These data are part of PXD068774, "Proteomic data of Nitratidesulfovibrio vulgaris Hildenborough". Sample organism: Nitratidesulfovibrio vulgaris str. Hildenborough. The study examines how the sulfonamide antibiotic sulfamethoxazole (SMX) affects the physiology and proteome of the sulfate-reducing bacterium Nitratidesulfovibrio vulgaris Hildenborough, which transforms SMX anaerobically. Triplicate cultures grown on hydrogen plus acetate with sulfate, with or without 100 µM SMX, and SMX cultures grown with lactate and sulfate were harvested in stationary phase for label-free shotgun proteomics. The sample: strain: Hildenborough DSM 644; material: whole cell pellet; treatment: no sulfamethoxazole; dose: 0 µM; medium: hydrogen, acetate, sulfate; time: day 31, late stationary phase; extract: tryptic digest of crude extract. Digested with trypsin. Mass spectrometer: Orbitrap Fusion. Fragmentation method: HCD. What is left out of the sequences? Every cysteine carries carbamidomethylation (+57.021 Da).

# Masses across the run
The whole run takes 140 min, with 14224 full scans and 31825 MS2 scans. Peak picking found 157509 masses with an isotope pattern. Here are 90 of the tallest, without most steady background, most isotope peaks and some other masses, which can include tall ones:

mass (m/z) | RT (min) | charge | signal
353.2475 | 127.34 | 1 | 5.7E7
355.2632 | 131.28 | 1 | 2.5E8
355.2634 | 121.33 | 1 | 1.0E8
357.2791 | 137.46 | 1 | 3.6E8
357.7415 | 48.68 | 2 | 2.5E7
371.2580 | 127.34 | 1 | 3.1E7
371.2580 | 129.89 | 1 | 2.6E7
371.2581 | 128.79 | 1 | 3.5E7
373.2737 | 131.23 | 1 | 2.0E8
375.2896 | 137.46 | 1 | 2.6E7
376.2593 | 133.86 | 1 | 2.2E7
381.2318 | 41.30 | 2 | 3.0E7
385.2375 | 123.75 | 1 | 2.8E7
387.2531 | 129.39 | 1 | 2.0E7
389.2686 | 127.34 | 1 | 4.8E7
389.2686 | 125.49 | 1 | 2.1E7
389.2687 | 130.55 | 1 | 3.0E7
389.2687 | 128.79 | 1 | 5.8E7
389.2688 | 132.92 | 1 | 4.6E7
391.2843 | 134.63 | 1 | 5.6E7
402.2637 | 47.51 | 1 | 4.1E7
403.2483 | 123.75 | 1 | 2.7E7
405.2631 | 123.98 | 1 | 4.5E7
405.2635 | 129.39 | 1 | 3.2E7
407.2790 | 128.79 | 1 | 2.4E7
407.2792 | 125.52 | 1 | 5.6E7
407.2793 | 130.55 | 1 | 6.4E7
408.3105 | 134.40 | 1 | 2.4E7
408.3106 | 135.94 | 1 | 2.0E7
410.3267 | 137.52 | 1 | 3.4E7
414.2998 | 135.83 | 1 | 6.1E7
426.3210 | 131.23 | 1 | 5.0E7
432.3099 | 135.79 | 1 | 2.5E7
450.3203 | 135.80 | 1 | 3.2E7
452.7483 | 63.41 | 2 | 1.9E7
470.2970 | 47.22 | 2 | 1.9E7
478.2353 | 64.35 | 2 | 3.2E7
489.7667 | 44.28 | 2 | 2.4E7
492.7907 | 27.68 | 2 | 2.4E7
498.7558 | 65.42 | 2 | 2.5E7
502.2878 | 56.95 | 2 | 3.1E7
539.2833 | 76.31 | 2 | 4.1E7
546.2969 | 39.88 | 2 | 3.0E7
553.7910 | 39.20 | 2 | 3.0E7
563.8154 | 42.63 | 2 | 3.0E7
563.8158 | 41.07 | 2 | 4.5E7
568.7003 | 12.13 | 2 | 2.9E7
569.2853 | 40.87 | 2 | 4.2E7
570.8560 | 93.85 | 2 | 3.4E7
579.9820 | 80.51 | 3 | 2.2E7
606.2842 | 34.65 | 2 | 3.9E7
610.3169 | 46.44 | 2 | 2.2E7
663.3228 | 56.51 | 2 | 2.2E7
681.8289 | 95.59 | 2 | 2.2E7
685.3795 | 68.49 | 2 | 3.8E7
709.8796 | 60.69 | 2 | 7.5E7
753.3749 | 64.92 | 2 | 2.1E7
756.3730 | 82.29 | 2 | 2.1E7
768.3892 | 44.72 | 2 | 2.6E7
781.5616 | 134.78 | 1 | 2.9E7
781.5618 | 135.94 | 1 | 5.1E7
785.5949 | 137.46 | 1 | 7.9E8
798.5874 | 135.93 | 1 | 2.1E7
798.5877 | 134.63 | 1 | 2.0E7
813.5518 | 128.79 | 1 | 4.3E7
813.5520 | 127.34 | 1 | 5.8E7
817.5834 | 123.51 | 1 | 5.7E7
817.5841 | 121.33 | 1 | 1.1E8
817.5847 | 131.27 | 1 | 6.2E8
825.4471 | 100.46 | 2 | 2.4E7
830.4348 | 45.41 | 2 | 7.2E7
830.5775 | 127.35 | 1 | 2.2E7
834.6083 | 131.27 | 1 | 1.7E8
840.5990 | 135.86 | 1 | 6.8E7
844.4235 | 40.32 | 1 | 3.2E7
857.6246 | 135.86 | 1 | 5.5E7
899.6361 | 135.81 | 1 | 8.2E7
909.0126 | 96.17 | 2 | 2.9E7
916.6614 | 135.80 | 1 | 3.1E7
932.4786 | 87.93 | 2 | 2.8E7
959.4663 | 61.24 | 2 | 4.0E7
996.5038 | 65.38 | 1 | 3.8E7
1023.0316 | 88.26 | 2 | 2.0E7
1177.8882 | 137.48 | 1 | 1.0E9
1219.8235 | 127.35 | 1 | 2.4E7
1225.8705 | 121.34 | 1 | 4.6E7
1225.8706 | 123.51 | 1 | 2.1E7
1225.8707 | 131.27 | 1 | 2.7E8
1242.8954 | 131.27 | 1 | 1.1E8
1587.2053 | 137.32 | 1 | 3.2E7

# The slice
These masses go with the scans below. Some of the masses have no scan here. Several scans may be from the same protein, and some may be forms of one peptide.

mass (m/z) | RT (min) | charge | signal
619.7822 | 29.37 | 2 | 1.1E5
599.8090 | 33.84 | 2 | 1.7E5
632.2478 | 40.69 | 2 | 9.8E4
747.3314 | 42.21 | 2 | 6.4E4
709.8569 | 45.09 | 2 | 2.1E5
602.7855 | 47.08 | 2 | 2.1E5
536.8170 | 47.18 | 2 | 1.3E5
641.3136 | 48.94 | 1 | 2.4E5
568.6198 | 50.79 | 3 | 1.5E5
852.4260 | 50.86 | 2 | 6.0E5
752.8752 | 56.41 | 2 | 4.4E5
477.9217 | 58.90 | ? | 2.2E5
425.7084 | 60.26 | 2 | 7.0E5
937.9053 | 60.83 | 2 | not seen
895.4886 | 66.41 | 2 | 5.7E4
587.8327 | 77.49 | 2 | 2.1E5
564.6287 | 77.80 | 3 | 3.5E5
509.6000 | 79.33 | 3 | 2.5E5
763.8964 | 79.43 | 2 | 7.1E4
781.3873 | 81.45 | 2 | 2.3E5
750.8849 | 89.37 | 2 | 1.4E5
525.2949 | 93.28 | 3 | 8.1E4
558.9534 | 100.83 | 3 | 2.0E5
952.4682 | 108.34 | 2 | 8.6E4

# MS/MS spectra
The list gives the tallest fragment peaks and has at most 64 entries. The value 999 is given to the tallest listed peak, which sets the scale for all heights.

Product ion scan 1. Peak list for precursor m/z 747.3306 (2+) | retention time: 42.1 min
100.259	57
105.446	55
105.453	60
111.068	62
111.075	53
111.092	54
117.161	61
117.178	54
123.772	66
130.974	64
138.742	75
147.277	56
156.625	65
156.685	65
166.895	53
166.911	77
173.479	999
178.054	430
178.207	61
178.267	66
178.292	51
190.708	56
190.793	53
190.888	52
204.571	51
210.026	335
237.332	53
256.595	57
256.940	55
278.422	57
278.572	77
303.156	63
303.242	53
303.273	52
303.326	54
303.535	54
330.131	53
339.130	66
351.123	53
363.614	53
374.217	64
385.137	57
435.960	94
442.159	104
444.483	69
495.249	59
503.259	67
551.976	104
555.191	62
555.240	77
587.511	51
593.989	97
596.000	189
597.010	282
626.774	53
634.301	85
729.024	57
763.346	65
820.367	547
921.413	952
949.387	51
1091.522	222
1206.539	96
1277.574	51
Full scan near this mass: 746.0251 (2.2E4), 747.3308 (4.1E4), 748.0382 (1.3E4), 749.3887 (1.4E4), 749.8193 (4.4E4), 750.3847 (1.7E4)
Top hit: ESADGLTGEMEAAGR
ID confidence: firm
Close rivals: n/a
Fragment matches: {"y4": 374.217, "y5": 503.259, "y6": 634.301, "y7": 763.346, "y8": 820.367, "y9": 921.413, "y11": 1091.522, "y12": 1206.539, "y13": 1277.574, "b4-H2O": 385.137, "b5-H2O": 442.159, "b6-H2O": 555.240}

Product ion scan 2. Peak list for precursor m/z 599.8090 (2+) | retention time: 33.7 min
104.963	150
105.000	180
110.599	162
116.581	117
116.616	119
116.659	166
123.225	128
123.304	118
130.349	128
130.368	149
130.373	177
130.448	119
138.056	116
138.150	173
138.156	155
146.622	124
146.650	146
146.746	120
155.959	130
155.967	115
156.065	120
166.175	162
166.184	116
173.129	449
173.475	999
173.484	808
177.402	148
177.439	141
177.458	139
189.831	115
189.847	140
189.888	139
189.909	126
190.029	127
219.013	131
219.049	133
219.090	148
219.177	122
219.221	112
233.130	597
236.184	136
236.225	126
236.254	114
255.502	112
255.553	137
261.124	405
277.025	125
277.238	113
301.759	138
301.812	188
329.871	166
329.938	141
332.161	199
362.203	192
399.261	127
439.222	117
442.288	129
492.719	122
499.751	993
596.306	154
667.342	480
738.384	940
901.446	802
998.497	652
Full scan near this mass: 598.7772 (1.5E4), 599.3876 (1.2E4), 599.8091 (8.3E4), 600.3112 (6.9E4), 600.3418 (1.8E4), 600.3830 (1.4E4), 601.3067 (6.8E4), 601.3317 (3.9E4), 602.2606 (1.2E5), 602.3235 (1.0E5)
Top hit: VTPYAAYASAGK
ID confidence: firm
Close rivals: n/a
Fragment matches: {"y4": 362.203, "y6": 596.306, "y7": 667.342, "y8": 738.384, "y9": 901.446, "y10": 998.497, "y10^2+": 499.751, "a2": 173.129, "int PYA": 332.161}

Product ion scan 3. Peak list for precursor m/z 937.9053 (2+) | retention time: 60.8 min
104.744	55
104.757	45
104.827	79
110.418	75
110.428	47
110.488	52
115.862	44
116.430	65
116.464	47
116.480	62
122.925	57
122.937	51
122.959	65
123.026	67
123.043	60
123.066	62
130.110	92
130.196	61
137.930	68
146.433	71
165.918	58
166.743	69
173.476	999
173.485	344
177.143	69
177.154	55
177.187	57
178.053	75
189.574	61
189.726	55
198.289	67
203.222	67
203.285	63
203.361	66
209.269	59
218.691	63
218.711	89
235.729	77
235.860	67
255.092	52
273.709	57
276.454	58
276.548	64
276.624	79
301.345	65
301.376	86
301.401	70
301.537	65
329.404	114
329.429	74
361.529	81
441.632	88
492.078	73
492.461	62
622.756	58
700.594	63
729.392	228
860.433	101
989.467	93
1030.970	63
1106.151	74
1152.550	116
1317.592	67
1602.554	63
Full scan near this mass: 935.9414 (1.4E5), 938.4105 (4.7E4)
Top hit: not identified

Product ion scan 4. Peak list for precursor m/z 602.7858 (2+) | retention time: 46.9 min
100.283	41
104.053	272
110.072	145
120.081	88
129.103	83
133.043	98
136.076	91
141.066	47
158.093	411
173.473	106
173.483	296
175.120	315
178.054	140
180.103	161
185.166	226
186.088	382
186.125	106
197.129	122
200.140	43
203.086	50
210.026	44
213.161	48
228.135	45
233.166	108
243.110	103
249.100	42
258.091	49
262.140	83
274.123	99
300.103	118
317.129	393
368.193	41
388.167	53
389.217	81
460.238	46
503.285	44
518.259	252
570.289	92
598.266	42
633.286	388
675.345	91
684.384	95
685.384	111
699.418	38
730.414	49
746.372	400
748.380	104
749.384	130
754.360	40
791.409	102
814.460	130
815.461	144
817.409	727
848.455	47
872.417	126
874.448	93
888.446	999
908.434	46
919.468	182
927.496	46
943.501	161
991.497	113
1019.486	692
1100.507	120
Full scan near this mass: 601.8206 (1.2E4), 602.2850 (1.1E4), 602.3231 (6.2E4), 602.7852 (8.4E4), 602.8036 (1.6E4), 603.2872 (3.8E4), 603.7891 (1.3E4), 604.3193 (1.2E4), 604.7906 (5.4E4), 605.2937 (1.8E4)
Top hit: NAMAAIDEVDR
ID confidence: firm
Close rivals: n/a
Fragment matches: {"y1": 175.120, "y3": 389.217, "y4": 518.259, "y5": 633.286, "y6": 746.372, "y7": 817.409, "y8": 888.446, "y9": 1019.486, "b2": 186.088, "b3": 317.129, "b4": 388.167, "b3-NH3": 300.103, "a2": 158.093, "int AM": 203.086, "int AMA": 274.123, "imm(M)": 104.053}

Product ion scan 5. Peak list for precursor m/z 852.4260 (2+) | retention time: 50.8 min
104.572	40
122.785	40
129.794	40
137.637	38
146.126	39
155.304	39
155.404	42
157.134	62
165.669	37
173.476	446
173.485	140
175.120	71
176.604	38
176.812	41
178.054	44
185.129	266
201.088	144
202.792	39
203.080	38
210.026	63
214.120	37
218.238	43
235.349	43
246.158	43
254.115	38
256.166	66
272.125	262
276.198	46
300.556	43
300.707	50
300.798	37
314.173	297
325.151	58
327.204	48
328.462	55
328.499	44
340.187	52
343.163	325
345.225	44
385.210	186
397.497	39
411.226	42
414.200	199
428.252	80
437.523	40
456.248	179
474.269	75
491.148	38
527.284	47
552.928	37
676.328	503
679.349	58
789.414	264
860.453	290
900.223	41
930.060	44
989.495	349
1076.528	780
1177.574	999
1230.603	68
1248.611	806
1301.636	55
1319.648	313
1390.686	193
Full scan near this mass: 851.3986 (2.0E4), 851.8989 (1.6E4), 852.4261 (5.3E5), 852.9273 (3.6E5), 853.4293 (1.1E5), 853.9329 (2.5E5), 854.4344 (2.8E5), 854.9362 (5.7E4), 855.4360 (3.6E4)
Top hit: IAEAAATSEAISDEVAR
ID confidence: firm
Close rivals: n/a
Fragment matches: {"y1": 175.120, "y2": 246.158, "y3": 345.225, "y4": 474.269, "y6": 676.328, "y7": 789.414, "y8": 860.453, "y9": 989.495, "y10": 1076.528, "y11": 1177.574, "y12": 1248.611, "y13": 1319.648, "y14": 1390.686, "b2": 185.129, "b3": 314.173, "b4": 385.210, "b5": 456.248, "b6": 527.284, "y13-H2O": 1301.636, "a2": 157.134, "a5": 428.252, "int AE": 201.088, "int AAA": 214.120, "int AEA-H2O": 254.115, "int AEA": 272.125, "int AEAA": 343.163}

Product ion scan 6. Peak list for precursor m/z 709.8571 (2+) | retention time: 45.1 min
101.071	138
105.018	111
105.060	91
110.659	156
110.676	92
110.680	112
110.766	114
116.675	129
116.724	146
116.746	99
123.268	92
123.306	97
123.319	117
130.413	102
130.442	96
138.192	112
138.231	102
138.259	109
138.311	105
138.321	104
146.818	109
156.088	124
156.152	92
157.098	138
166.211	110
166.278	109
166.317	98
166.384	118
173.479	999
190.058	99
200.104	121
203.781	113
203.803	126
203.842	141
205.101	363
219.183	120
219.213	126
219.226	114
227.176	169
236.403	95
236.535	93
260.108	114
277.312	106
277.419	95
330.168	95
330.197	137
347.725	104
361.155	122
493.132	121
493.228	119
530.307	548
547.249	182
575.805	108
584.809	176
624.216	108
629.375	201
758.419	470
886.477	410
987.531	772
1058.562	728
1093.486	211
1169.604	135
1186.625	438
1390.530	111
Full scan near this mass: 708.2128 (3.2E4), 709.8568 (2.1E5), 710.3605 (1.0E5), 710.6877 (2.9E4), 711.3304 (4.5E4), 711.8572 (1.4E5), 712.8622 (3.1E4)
Top hit: TMQATQEVGNAIR
ID confidence: firm
Close rivals: n/a
Fragment matches: {"y5": 530.307, "y6": 629.375, "y7": 758.419, "y8": 886.477, "y9": 987.531, "y10": 1058.562, "y11": 1186.625, "b3": 361.155, "y11-NH3": 1169.604, "y11-H2O^2+": 584.809, "a2": 205.101, "imm(Q)": 101.071}

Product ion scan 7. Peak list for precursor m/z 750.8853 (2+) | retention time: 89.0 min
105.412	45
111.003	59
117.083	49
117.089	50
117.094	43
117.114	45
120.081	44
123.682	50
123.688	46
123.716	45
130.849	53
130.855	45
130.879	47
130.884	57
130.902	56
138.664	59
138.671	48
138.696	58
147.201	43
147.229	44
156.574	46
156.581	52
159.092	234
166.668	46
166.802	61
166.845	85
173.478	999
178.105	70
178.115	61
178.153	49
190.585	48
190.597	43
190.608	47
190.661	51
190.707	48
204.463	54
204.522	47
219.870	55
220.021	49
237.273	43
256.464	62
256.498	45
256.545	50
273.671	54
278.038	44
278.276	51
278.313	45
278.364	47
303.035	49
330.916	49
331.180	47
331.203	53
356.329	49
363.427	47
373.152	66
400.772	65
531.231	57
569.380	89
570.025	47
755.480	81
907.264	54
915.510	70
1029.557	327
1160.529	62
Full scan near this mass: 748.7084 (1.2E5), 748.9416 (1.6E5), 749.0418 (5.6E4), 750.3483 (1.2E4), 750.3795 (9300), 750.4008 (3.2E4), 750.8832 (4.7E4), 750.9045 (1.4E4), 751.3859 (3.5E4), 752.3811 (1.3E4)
Top hit: DAWVNCSVPALLR
ID confidence: good
Close rivals: n/a
Fragment matches: {"y5": 569.380, "y7": 755.480, "y8": 915.510, "y9": 1029.557, "b3": 373.152, "imm(W)": 159.092}

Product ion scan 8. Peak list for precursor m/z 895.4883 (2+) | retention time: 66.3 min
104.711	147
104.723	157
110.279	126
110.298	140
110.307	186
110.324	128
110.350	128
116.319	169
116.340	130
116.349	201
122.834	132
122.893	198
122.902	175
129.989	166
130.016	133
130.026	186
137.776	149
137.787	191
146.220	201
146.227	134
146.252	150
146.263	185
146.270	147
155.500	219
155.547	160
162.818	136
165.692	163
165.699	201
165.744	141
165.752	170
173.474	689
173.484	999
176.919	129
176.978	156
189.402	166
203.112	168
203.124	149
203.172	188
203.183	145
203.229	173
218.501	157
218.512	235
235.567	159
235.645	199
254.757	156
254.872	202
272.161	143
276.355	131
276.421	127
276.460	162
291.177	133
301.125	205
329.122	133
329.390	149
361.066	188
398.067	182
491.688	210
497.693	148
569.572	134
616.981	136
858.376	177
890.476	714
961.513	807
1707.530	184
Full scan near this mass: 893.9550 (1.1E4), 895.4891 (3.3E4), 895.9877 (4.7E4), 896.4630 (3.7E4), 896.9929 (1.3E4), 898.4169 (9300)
Top hit: GITLETTIAPGTPTYVR
ID confidence: tentative
Close rivals: n/a
Fragment matches: {"y8": 890.476, "y9": 961.513, "b3": 272.161}

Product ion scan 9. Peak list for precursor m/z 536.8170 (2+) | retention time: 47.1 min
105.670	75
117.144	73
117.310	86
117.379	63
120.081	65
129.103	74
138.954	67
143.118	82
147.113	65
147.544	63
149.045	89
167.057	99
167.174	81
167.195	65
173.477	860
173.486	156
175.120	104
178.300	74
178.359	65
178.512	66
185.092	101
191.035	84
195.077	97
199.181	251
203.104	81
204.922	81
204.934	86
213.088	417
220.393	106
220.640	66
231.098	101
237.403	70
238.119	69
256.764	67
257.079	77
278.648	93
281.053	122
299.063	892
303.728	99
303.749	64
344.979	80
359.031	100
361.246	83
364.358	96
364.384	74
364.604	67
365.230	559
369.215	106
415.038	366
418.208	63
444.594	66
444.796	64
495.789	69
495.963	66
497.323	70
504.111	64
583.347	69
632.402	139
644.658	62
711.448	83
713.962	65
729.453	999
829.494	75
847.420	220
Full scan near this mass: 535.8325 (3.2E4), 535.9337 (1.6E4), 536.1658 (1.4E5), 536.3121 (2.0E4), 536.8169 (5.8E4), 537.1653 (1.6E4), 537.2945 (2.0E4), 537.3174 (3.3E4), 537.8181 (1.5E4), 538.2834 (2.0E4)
Top hit: ETIPSAILTK
ID confidence: fair
Close rivals: n/a
Fragment matches: {"y1": 147.113, "y3": 361.246, "y6": 632.402, "y7": 729.453, "y7^2+": 365.230, "b2": 231.098, "y1-H2O": 129.103, "y7-H2O": 711.448, "b2-H2O": 213.088, "a2": 203.104, "int IPSA": 369.215, "int PSAILT": 583.347}

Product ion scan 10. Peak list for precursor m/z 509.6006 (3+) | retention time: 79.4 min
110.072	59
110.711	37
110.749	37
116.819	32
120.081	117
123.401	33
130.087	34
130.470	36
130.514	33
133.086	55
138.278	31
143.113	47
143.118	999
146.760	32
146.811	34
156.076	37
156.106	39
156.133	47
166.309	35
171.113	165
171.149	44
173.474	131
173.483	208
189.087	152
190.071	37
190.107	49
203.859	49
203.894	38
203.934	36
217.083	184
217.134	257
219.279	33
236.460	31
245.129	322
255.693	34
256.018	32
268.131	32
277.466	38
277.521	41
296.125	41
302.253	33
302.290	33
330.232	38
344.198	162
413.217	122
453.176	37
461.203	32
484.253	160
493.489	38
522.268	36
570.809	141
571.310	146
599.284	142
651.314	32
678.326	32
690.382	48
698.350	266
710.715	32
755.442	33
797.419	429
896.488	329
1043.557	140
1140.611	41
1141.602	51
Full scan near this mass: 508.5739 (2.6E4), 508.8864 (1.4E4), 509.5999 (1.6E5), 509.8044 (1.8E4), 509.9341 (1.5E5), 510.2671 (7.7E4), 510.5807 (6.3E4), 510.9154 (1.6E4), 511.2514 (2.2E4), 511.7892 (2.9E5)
Top hit: GIDTPFVVVDAHEK
ID confidence: firm
Close rivals: n/a
Fragment matches: {"y3": 413.217, "y4": 484.253, "y5": 599.284, "y6": 698.350, "y7": 797.419, "y8": 896.488, "y10": 1140.611, "y10^2+": 570.809, "b2": 171.113, "y1-NH3": 130.087, "b3-H2O": 268.131, "a2": 143.118, "int DT-CO": 189.087, "int DT": 217.083, "int PF-CO": 217.134, "int PF": 245.129, "int PFV": 344.198, "int DAHE": 453.176, "int DTPF": 461.203, "imm(H)": 110.072, "imm(F)": 120.081, "y10^2+ isotope": 571.310}

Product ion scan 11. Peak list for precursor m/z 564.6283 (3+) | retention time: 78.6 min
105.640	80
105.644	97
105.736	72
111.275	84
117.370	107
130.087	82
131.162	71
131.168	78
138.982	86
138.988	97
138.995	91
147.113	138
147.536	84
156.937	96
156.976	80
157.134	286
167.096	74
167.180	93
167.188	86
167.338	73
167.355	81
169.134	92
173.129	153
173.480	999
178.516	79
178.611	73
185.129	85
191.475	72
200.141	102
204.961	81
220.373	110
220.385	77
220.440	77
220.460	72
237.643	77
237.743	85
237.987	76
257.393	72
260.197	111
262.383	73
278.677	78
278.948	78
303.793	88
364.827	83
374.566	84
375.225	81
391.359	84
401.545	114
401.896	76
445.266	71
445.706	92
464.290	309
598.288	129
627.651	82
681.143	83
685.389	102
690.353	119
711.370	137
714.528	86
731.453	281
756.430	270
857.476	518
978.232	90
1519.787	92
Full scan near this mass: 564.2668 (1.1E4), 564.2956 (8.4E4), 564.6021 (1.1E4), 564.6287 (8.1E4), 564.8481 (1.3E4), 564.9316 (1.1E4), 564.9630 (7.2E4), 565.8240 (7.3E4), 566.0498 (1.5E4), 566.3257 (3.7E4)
Top hit: no reliable match

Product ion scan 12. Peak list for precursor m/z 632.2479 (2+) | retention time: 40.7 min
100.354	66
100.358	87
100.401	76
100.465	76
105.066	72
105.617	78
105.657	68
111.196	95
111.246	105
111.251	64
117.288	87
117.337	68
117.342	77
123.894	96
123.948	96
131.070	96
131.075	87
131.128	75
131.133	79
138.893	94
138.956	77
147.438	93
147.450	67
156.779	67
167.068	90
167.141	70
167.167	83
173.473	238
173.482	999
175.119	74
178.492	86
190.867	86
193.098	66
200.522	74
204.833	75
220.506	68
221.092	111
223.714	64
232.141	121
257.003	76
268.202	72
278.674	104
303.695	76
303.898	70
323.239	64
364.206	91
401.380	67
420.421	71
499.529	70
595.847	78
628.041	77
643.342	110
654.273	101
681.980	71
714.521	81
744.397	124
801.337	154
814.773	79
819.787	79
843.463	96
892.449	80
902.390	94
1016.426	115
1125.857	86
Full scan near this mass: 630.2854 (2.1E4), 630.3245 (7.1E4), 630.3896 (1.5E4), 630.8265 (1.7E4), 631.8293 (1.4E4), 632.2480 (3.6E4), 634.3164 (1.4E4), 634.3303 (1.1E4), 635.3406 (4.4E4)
Top hit: SCNTFFCDGR
ID confidence: good
Close rivals: n/a
Fragment matches: {"y1": 175.119, "y2": 232.141, "y5": 654.273, "y6": 801.337, "y7": 902.390, "y8": 1016.426}

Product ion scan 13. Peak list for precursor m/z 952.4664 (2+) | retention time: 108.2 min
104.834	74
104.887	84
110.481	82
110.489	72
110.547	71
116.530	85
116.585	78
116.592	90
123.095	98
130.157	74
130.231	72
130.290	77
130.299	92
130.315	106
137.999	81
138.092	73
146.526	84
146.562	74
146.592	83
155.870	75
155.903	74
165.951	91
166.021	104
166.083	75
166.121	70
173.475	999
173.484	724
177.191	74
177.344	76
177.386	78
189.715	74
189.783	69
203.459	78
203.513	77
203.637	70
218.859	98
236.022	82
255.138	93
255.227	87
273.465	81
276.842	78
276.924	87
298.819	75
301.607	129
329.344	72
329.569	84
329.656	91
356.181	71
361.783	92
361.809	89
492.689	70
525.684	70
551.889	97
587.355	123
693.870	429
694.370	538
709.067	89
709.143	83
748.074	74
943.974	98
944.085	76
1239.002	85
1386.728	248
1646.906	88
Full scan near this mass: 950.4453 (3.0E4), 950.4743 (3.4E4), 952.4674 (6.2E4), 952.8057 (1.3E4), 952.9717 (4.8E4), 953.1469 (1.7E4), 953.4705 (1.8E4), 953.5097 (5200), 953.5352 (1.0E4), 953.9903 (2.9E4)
Top hit: DSDSLPPYDVLDGILER
ID confidence: tentative
Close rivals: n/a
Fragment matches: {"y5": 587.355, "y12": 1386.728, "y12^2+": 693.870, "y12^2+ isotope": 694.370}

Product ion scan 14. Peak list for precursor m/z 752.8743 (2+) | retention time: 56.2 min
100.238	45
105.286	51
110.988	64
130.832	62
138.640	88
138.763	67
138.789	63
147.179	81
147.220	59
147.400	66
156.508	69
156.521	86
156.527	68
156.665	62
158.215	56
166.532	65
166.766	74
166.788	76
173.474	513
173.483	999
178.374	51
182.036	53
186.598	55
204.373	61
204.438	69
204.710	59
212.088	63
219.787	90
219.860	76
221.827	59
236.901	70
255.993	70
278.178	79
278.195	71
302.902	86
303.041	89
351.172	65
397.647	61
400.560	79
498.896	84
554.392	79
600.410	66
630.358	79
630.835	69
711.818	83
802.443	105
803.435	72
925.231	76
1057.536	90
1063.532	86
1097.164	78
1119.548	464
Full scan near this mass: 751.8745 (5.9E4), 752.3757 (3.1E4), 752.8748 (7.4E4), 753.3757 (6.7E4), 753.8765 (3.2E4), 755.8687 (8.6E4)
Top hit: SAVQGMETAVGAVER
ID confidence: tentative
Close rivals: n/a
Fragment matches: {"y6": 630.358, "y8": 802.443, "y11": 1119.548}

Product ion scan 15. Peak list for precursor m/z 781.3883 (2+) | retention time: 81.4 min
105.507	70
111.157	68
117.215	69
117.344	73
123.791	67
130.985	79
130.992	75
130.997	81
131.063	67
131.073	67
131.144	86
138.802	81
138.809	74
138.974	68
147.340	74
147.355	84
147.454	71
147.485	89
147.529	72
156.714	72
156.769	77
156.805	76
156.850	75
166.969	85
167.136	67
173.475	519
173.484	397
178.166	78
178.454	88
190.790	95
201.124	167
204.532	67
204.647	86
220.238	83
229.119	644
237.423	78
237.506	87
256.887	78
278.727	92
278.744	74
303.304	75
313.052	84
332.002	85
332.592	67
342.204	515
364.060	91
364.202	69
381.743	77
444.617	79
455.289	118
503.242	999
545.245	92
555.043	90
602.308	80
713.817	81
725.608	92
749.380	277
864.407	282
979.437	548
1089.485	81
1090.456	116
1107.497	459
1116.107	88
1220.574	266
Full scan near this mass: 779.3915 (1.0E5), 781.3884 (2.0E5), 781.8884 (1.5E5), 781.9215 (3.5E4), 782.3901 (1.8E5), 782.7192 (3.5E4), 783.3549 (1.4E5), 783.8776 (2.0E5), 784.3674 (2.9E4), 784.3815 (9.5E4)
Top hit: DLLLQDDFVPACR
ID confidence: firm
Close rivals: n/a
Fragment matches: {"y4": 503.242, "y5": 602.308, "y6": 749.380, "y7": 864.407, "y8": 979.437, "y9": 1107.497, "y10": 1220.574, "b2": 229.119, "b3": 342.204, "b4": 455.289, "y9-H2O": 1089.485, "y9-H2O^2+": 545.245, "a2": 201.124}

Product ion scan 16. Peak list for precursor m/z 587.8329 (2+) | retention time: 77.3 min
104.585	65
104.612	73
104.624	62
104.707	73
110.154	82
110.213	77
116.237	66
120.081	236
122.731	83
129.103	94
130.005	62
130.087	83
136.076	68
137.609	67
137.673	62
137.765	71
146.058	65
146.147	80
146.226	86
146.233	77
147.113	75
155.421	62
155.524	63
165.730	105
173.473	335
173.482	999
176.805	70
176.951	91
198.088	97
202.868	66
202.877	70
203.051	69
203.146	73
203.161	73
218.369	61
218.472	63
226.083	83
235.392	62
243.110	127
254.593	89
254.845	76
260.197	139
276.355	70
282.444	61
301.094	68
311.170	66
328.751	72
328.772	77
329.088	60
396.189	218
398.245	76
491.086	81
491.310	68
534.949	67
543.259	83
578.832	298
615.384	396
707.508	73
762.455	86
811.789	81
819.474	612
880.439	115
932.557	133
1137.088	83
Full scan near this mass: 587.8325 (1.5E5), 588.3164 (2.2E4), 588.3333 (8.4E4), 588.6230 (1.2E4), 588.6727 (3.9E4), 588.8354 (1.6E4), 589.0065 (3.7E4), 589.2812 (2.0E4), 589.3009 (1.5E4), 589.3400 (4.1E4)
Top hit: QNLGFAQGVLK
ID confidence: firm
Close rivals: n/a
Fragment matches: {"y1": 147.113, "y2": 260.197, "y6": 615.384, "y7": 762.455, "y8": 819.474, "y9": 932.557, "b2": 243.110, "y1-H2O": 129.103, "y1-NH3": 130.087, "b2-NH3": 226.083, "b4-NH3": 396.189, "b5-NH3": 543.259, "p-H2O^2+": 578.832, "imm(F)": 120.081}

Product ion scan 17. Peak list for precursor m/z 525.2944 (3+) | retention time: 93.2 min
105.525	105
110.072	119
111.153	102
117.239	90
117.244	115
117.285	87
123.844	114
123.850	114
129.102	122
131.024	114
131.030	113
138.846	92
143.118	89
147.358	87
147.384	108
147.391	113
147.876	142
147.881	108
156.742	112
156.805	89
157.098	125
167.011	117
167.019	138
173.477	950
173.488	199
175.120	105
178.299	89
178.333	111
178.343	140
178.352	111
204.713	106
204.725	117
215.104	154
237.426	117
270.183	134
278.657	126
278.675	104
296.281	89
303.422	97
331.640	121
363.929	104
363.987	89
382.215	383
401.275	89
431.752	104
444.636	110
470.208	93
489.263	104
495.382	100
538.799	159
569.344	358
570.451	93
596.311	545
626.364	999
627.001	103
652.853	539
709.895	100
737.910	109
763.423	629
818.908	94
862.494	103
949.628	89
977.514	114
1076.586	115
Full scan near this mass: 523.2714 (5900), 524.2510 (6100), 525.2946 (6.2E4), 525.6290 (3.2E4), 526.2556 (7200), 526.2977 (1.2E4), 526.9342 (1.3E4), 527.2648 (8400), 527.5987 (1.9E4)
Top hit: VGLLDVDVHGPSIPR
ID confidence: firm
Close rivals: n/a
Fragment matches: {"y1": 175.120, "y5": 569.344, "y6": 626.364, "y7": 763.423, "y7^2+": 382.215, "y8": 862.494, "y8^2+": 431.752, "y9": 977.514, "y9^2+": 489.263, "y10": 1076.586, "y10^2+": 538.799, "y11^2+": 596.311, "y12^2+": 652.853, "y14^2+": 737.910, "b2": 157.098, "b3": 270.183, "a2": 129.102, "int DV": 215.104, "imm(H)": 110.072}

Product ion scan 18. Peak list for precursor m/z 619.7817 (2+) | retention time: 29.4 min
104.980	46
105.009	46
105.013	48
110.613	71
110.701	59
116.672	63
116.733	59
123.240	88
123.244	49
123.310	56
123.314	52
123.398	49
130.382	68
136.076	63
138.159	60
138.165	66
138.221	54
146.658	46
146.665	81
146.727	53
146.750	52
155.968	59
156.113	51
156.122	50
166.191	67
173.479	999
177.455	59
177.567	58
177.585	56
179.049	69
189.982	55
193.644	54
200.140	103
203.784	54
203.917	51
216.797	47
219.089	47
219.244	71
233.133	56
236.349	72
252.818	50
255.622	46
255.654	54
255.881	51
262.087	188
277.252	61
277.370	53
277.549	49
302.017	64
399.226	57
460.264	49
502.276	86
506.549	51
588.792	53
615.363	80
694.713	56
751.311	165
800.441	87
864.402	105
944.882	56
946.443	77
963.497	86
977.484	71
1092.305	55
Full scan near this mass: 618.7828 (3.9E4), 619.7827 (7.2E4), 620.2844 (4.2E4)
Top hit: DCYNALAAQGR
ID confidence: good
Close rivals: n/a
Fragment matches: {"y5": 502.276, "y6": 615.363, "y8": 800.441, "y9": 963.497, "imm(Y)": 136.076}

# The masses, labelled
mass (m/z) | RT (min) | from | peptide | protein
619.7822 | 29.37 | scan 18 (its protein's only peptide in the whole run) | DCYNALAAQGR | glutamate synthase (NADPH) (Q725Y3) (rests on one peptide)
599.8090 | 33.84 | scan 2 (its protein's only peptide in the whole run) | VTPYAAYASAGK | Outer membrane porin (Q72DY2) (rests on one peptide)
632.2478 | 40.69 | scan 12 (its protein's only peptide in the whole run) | SCNTFFCDGR | cysC (rests on one peptide)
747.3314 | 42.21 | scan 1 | ESADGLTGEMEAAGR | Methyl-accepting chemotaxis protein (Q72EB0)
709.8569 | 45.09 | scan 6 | TMQATQEVGNAIR | Methyl-accepting chemotaxis protein (Q72EB0)
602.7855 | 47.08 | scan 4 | NAMAAIDEVDR | Methyl-accepting chemotaxis protein (Q72EB0)
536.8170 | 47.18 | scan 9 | ETIPSAILTK (uncertain) | nadE, if the peptide is right
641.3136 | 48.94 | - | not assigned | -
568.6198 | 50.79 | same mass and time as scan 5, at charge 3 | IAEAAATSEAISDEVAR | Methyl-accepting chemotaxis protein (Q72EB0)
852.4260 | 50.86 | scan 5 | IAEAAATSEAISDEVAR | Methyl-accepting chemotaxis protein (Q72EB0)
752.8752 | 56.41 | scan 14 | SAVQGMETAVGAVER (uncertain) | Methyl-accepting chemotaxis protein (Q72EB0), if the peptide is right
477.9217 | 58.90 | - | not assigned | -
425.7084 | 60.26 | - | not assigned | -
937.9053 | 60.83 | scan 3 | not assigned | -
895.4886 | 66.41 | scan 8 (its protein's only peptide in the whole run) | GITLETTIAPGTPTYVR (uncertain) | histidine kinase (Q72EW9), if the peptide is right (rests on one peptide)
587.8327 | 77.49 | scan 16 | QNLGFAQGVLK | Methyl-accepting chemotaxis protein (Q72EB0)
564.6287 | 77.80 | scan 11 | not assigned | -
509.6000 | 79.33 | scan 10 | GIDTPFVVVDAHEK | Methyl-accepting chemotaxis protein (Q72EB0)
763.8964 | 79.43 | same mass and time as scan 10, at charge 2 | GIDTPFVVVDAHEK | Methyl-accepting chemotaxis protein (Q72EB0)
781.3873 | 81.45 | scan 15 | DLLLQDDFVPACR | nadE
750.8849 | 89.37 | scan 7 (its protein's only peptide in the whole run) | DAWVNCSVPALLR | Type IV pilus assembly PilZ (Q728C0) (rests on one peptide)
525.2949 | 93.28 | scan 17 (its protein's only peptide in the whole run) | VGLLDVDVHGPSIPR | Iron-sulfur cluster carrier protein (Q729M0) (rests on one peptide)
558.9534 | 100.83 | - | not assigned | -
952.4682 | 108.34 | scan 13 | DSDSLPPYDVLDGILER (only a guess) | nadE, if the peptide is right

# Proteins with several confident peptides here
- Scans 1, 4, 5, 6, 10 and 16: 6 peptides of Methyl-accepting chemotaxis protein (DVU_0668, Q72EB0). These scans cover residues 115-139, 246-262, 329-339, 407-419 and 493-507 of its 528 residues. Scan 14 may belong here too.